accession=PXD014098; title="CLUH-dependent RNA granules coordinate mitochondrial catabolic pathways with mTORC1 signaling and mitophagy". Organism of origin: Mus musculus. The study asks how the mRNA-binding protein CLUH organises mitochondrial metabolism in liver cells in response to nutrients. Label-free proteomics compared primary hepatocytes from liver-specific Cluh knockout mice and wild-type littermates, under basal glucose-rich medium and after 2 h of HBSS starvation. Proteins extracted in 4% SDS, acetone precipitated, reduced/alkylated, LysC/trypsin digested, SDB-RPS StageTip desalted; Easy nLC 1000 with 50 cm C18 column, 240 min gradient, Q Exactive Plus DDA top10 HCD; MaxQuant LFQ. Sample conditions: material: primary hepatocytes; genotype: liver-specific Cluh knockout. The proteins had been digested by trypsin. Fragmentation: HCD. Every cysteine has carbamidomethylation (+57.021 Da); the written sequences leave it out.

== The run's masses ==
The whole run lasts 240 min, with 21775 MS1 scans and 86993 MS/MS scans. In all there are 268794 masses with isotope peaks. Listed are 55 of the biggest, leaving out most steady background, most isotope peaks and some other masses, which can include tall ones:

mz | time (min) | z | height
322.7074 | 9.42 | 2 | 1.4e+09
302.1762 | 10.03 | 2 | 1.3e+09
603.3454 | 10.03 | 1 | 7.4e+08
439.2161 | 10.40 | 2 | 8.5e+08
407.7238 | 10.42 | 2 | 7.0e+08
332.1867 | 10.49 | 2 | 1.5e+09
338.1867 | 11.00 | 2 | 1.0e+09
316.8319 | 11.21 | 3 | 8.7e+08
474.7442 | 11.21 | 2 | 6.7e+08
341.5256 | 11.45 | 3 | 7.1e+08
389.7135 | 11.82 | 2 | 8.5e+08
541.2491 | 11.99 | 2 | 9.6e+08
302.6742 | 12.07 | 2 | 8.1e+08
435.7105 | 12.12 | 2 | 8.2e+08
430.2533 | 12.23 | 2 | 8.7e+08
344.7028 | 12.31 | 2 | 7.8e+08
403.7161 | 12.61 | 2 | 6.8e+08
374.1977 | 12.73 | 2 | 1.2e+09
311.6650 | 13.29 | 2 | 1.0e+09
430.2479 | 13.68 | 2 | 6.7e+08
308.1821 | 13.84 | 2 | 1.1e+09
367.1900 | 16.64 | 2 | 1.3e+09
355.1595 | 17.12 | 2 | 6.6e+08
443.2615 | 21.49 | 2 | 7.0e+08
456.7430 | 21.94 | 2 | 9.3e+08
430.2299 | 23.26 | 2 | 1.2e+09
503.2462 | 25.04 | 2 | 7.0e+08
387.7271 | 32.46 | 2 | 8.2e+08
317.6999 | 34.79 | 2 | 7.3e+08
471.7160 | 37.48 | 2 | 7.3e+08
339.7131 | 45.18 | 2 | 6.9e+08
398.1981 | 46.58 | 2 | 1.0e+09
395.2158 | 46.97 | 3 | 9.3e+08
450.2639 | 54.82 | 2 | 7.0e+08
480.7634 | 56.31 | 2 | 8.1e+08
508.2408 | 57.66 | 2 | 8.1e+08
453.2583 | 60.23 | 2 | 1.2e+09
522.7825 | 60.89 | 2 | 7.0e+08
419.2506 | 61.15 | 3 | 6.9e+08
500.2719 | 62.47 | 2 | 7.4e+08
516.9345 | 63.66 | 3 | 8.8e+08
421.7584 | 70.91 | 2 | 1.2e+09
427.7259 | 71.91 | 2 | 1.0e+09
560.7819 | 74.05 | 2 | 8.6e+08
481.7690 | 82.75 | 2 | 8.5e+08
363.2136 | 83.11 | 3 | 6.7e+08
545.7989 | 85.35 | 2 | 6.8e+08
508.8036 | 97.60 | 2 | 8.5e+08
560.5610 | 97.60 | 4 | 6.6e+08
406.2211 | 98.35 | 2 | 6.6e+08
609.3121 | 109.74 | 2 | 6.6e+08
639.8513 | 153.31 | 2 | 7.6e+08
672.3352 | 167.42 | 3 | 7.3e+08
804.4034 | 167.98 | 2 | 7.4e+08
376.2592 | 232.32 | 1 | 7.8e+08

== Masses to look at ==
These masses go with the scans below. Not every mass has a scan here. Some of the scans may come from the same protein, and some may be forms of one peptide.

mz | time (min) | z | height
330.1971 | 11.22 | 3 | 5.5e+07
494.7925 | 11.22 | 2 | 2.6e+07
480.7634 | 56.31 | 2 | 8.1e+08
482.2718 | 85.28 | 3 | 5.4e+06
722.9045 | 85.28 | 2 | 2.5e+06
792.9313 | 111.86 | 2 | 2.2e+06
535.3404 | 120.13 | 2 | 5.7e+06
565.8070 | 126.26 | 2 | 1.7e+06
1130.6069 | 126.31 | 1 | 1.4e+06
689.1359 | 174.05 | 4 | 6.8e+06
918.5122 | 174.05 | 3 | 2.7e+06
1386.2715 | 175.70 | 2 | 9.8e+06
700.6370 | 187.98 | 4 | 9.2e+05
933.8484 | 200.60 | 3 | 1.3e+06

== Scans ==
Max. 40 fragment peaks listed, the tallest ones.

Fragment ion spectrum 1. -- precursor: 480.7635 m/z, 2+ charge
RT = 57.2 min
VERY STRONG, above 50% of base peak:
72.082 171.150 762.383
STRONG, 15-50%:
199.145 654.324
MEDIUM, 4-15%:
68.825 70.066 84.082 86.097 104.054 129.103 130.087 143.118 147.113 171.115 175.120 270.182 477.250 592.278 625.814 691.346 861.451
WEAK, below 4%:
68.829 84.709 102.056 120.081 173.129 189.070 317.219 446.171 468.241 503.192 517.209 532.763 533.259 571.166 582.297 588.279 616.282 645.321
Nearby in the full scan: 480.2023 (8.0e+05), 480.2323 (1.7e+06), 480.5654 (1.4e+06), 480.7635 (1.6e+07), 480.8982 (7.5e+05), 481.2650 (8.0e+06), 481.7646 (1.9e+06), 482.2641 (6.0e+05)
Identified fragments: [(72.082, "V immonium"), (84.082, "K-NH3 immonium"), (86.097, "L/I immonium"), (129.103, "y1-H2O"), (130.087, "y1-NH3"), (143.118, "internal VA-CO"), (147.113, "y1"), (171.115, "internal VA"), (171.150, "a2"), (199.145, "b2"), (270.182, "b3"), (317.219, "y3"), (446.171, "internal AVDC"), (477.250, "y4"), (592.278, "y5"), (691.346, "y6"), (762.383, "y7"), (861.451, "y8")]
Suggested sequence: VVAVDCGIK
Confidence: confident

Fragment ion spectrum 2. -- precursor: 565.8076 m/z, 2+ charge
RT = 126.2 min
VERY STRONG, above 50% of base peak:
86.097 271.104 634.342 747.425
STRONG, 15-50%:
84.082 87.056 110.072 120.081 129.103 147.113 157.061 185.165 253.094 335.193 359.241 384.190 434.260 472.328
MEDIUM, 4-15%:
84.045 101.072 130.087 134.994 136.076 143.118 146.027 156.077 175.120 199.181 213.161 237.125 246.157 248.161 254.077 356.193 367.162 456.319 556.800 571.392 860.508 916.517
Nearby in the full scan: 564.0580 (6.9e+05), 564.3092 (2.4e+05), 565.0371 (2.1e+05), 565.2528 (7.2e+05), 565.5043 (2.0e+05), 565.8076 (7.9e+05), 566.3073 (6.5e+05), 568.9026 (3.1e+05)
Identified fragments: [(84.045, "E-H2O immonium"), (84.082, "K-NH3 immonium"), (86.097, "L/I immonium"), (87.056, "N immonium"), (101.072, "Q immonium"), (129.103, "y1-H2O"), (130.087, "y1-NH3"), (147.113, "y1"), (157.061, "b1"), (248.161, "y2"), (253.094, "b2-H2O"), (254.077, "b2-NH3"), (271.104, "b2"), (335.193, "y3"), (356.193, "a3"), (367.162, "b3-NH3"), (384.190, "b3"), (434.260, "y4"), (556.800, "p-H2O++"), (634.342, "y6"), (747.425, "y7"), (860.508, "y8")]
Suggested sequence: (fo)-QNLIAEVSTK
Confidence: probable

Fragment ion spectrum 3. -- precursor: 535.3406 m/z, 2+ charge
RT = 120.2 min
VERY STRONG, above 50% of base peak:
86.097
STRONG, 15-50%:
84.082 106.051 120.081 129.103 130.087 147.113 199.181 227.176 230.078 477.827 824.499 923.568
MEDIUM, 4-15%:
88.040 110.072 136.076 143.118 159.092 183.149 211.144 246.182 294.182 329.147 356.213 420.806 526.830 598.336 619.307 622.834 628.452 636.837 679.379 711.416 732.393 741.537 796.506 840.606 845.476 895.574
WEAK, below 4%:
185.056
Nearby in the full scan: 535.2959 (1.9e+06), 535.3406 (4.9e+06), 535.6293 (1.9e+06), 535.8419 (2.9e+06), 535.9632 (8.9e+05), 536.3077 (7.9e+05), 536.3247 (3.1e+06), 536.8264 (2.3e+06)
Identified fragments: [(84.082, "K-NH3 immonium"), (86.097, "L/I immonium"), (88.040, "a1"), (129.103, "y1-H2O"), (130.087, "y1-NH3"), (147.113, "y1"), (199.181, "internal LL-CO"), (227.176, "internal LL"), (230.078, "b2"), (246.182, "y2"), (329.147, "b3"), (356.213, "b6++"), (420.806, "y7++"), (477.827, "y8++"), (526.830, "p-NH3++"), (598.336, "b5"), (628.452, "y5"), (711.416, "b6"), (741.537, "y6"), (796.506, "a7"), (824.499, "b7"), (840.606, "y7"), (895.574, "a8"), (923.568, "b8")]
Suggested sequence: N(deam)NVIRLLVK
Confidence: probable

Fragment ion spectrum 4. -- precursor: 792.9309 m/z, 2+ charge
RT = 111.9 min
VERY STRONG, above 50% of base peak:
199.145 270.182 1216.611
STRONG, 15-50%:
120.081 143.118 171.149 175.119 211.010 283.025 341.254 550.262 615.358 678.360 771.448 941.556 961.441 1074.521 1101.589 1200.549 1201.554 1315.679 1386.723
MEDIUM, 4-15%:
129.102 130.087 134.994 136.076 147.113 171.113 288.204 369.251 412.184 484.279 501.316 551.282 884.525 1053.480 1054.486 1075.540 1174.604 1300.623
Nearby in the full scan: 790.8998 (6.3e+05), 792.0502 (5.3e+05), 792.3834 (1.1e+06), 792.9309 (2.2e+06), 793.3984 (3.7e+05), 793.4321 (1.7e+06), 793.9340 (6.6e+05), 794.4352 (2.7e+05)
Relative to scan 1, this peptide measures about 624.33 Da heavier. The peaks in common include that scan's b2 and b3. Moved by the same mass: that scan's y1 to 771.448 (y6 here), y3 to 941.556 (y8 here), y4 to 1101.589 (y9 here), y5 to 1216.611 (y10 here), y6 to 1315.679 (y11 here).
Identified fragments: [(143.118, "internal VA-CO"), (171.113, "internal VA"), (171.149, "a2"), (175.119, "y1"), (199.145, "b2"), (270.182, "b3"), (288.204, "y2"), (341.254, "a4"), (369.251, "b4"), (484.279, "b5"), (501.316, "y4"), (615.358, "y5"), (771.448, "y6"), (884.525, "y7"), (941.556, "y8"), (1101.589, "y9"), (1216.611, "y10"), (1315.679, "y11"), (1386.723, "y12")]
Suggested sequence: VVAVDCGIK(fo)NNVIR
Confidence: probable

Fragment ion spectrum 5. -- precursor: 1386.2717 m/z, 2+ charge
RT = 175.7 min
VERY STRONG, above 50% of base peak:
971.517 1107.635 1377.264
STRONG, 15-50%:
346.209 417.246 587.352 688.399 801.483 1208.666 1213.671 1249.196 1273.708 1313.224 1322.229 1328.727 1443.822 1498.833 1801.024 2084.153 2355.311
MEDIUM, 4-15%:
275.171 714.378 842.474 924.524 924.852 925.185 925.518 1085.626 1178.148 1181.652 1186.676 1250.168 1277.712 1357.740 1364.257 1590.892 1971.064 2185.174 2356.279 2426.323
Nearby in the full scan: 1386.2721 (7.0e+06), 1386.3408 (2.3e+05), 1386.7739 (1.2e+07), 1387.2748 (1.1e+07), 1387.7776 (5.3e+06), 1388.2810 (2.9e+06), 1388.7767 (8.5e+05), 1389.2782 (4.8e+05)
Identified fragments: [(275.171, "y3"), (346.209, "y4"), (417.246, "y5"), (587.352, "y7"), (688.399, "y8"), (714.378, "b6"), (801.483, "y9"), (842.474, "b7"), (971.517, "b8"), (1085.626, "y12"), (1107.635, "y22++"), (1178.148, "b22++"), (1181.652, "b10"), (1186.676, "y13"), (1208.666, "y24++"), (1213.671, "b23++"), (1249.196, "b24++"), (1273.708, "y14"), (1277.712, "b25++"), (1313.224, "b26++"), (1328.727, "b11"), (1377.264, "p-H2O++"), (1443.822, "y16"), (1498.833, "b13"), (1590.892, "y17"), (1801.024, "y19"), (1971.064, "b18"), (2084.153, "b19"), (2185.174, "b20"), (2355.311, "b22"), (2426.323, "b23")]
Suggested sequence: ILESDRKEPLFGISTGNIITGLAAGAK
Confidence: confident

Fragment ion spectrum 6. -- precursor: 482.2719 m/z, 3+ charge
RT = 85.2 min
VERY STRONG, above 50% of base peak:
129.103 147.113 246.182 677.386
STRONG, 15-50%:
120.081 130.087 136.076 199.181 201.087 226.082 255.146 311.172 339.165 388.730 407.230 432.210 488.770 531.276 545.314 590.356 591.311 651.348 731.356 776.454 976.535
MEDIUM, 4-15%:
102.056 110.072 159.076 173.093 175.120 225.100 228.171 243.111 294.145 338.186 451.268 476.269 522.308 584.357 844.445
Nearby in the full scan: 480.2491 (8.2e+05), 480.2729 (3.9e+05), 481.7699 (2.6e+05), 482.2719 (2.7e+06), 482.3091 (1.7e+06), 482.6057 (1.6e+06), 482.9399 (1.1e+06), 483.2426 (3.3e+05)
Identified fragments: [(102.056, "E immonium"), (129.103, "y1-H2O"), (130.087, "y1-NH3"), (147.113, "y1"), (173.093, "internal AE-CO"), (201.087, "internal AE"), (225.100, "b2-H2O"), (226.082, "b2-NH3"), (228.171, "y2-H2O"), (243.111, "b2"), (246.182, "y2"), (338.186, "b3-H2O"), (339.165, "b3-NH3"), (388.730, "y7++"), (432.210, "internal STKD"), (451.268, "b4-H2O"), (476.269, "p-H2O+++"), (488.770, "y9++"), (522.308, "b5-H2O"), (545.314, "y10++"), (590.356, "y5"), (591.311, "b11-H2O++"), (651.348, "b6-H2O"), (677.386, "y6"), (776.454, "y7"), (976.535, "y9")]
Suggested sequence: QNLIAEVSTKDVK
Confidence: confident

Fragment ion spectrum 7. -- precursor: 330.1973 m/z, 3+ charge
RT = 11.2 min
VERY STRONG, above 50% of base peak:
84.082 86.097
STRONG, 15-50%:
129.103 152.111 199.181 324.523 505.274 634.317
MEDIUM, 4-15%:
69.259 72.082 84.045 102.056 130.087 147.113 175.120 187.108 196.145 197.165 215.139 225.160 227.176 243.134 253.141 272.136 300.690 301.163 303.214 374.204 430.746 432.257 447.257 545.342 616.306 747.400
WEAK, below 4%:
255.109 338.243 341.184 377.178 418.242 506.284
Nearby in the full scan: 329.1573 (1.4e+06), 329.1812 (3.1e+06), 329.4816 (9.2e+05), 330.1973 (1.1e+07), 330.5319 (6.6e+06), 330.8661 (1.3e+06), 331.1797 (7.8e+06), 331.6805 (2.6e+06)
Identified fragments: [(84.045, "E-H2O immonium"), (84.082, "K-NH3 immonium"), (86.097, "L/I immonium"), (102.056, "E immonium"), (129.103, "y1-H2O"), (130.087, "y1-NH3"), (147.113, "y1"), (152.111, "y2++"), (199.181, "internal IL-CO"), (215.139, "internal LE-CO"), (225.160, "b2-NH3"), (227.176, "internal IL"), (243.134, "internal LE"), (253.141, "y4++"), (272.136, "internal DR"), (303.214, "y2"), (324.523, "p-NH3+++"), (338.243, "b3-NH3"), (374.204, "y6++"), (418.242, "y3"), (430.746, "y7++"), (505.274, "y4"), (616.306, "y5-H2O"), (634.317, "y5"), (747.400, "y6")]
Suggested sequence: KILESDRK
Confidence: confident

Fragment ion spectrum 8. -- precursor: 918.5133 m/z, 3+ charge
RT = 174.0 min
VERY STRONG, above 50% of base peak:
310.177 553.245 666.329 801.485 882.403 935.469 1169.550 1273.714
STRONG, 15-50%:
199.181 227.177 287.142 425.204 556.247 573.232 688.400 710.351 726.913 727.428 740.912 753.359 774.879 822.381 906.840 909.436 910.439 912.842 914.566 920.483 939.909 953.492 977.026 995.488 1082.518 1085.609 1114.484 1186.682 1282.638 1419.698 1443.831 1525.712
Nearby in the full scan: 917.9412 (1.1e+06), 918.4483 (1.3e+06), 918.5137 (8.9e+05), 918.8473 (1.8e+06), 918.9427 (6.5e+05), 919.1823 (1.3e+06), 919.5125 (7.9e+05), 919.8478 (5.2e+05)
Identified fragments: [(199.181, "a2"), (227.177, "b2"), (688.400, "y8"), (740.912, "b13++"), (801.485, "y9"), (912.842, "p-NH3+++"), (914.566, "y10"), (920.483, "b17++"), (977.026, "b18++"), (1186.682, "y13"), (1273.714, "y14"), (1443.831, "y16")]
Suggested sequence: ILESD(-h2o)RKEPLFGISTGNIITGLAAGAK
Confidence: unlikely
Other contenders: ILES(-h2o)DRKEPLFGISTGNIITGLAAGAK (unlikely); ILE(-h2o)SDRKEPLFGISTGNIITGLAAGAK (unlikely); ILESDRKE(-h2o)PLFGISTGNIITGLAAGAK (unlikely)
The site of the modification is ambiguous.

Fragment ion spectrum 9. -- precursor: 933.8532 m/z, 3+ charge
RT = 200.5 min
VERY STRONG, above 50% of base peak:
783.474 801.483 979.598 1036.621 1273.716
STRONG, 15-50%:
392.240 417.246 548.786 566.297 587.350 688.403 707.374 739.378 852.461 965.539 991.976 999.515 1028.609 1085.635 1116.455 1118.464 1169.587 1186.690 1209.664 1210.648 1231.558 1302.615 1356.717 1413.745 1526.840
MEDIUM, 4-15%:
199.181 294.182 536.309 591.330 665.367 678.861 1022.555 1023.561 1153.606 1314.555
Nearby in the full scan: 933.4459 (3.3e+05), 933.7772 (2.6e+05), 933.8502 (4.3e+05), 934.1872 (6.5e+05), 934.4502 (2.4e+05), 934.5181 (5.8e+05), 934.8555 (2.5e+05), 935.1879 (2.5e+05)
Compared with scan 5, the neutral mass is about 28.01 Da heavier. Shared peaks include that scan's y5, y7, y8, y9, y12, y13 and y14. Shifted by that mass: scan 5's b8 to 999.515, b10 to 1209.664, b11 to 1356.717, b13 to 1526.840.
Identified fragments: [(294.182, "y7++"), (392.240, "y9-H2O++"), (417.246, "y5"), (548.786, "b9++"), (587.350, "y7"), (678.861, "b11++"), (688.403, "y8"), (707.374, "b12++"), (783.474, "y9-H2O"), (801.483, "y9"), (852.461, "b7-H2O"), (965.539, "y20++"), (999.515, "b8"), (1028.609, "y11"), (1085.635, "y12"), (1186.690, "y13"), (1209.664, "b10"), (1273.716, "y14"), (1356.717, "b11"), (1413.745, "b12"), (1526.840, "b13")]
Suggested sequence: (fo)-ILESDRKEPLFGISTGNIITGLAAGAK
Confidence: possible
Other contenders: ILESDRK(fo)EPLFGISTGNIITGLAAGAK (unlikely); ILES(fo)DRKEPLFGISTGNIITGLAAGAK (unlikely)
The site of the modification is ambiguous.

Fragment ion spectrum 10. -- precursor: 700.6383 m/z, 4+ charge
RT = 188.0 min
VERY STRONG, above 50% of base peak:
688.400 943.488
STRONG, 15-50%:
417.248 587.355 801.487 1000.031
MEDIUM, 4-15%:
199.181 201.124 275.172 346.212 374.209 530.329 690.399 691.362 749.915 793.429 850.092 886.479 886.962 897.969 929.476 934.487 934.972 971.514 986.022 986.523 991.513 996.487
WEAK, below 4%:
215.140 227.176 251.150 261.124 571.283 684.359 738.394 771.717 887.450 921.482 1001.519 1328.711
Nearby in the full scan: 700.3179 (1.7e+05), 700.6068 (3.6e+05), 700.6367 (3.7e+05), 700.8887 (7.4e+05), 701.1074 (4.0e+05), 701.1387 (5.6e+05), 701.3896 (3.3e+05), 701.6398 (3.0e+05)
Compared with scan 5, this peptide measures about 28.00 Da heavier. The peaks in common include scan 5's b8, b11, y3, y4, y5, y7, y8 and y9.
Identified fragments: [(199.181, "a2"), (201.124, "y2-NH3"), (215.140, "internal IT"), (227.176, "b2"), (275.172, "y3"), (346.212, "y4"), (417.248, "y5"), (530.329, "y6"), (587.355, "y7"), (684.359, "b12-H2O++"), (688.400, "y8"), (738.394, "b20+++"), (749.915, "b13++"), (793.429, "b14++"), (801.487, "y9"), (886.479, "b16++"), (934.487, "b17-H2O++"), (934.972, "b17-NH3++"), (943.488, "b17++"), (971.514, "b8"), (991.513, "b18-NH3++"), (1000.031, "b18++"), (1328.711, "b11")]
Suggested sequence: ILESDRKEPLFGIST(fo)GNIITGLAAGAK
Confidence: likely
Other contenders: ILESDRKEPLFGIS(fo)TGNIITGLAAGAK (unlikely)
The site of the modification is ambiguous.

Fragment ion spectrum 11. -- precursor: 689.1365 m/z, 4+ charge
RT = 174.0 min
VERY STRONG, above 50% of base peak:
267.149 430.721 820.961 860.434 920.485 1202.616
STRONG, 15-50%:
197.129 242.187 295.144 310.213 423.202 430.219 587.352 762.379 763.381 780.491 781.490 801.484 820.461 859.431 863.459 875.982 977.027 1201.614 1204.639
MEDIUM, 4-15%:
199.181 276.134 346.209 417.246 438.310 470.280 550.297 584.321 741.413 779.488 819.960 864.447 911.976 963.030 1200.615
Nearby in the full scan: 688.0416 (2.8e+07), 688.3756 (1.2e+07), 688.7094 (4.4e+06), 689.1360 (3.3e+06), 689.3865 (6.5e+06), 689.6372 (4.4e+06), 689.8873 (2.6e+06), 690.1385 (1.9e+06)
Identified fragments: [(199.181, "a2"), (346.209, "y4"), (417.246, "y5"), (587.352, "y7"), (801.484, "y9"), (863.459, "b16++"), (911.976, "b17-NH3++"), (920.485, "b17++"), (977.027, "b18++")]
Suggested sequence: ILESD(-h2o)RKEPLFGISTGNIITGLAAGAK
Confidence: unlikely
Other contenders: ILES(-h2o)DRKEPLFGISTGNIITGLAAGAK (unlikely); ILESDRKEPLFGIS(-h2o)TGNIITGLAAGAK (unlikely)
The site of the modification is ambiguous.

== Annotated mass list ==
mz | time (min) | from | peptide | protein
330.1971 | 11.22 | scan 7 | KILESDRK | Cps1
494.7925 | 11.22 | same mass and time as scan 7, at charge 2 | KILESDRK | Cps1
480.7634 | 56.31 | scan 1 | VVAVDCGIK | Cps1
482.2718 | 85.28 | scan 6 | QNLIAEVSTKDVK | Cps1
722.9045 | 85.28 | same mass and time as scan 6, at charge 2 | QNLIAEVSTKDVK | Cps1
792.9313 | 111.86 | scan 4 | VVAVDCGIK(fo)NNVIR | Cps1
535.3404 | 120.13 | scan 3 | N(deam)NVIRLLVK | Cps1
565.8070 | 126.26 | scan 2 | (fo)-QNLIAEVSTK | Cps1
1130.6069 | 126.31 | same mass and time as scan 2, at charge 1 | (fo)-QNLIAEVSTK | Cps1
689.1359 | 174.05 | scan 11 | ILESD(-h2o)RKEPLFGISTGNIITGLAAGAK (only a guess) | Cps1, if the peptide is right
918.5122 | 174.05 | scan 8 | ILESD(-h2o)RKEPLFGISTGNIITGLAAGAK (only a guess) | Cps1, if the peptide is right
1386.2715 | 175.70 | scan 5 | ILESDRKEPLFGISTGNIITGLAAGAK | Cps1
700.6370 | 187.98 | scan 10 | ILESDRKEPLFGIST(fo)GNIITGLAAGAK (site uncertain) | Cps1
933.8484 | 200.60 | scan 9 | (fo)-ILESDRKEPLFGISTGNIITGLAAGAK (site uncertain) | Cps1

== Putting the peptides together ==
- Scans 1, 2, 3, 4, 5, 6, 7, 9 and 10: 7 peptides of Carbamoyl-phosphate synthase [ammonia], mitochondrial (Cps1, Q8C196). These scans cover residues 198-210, 220-237 and 280-307 of its 1500 residues. Scans 8 and 11 may belong here too.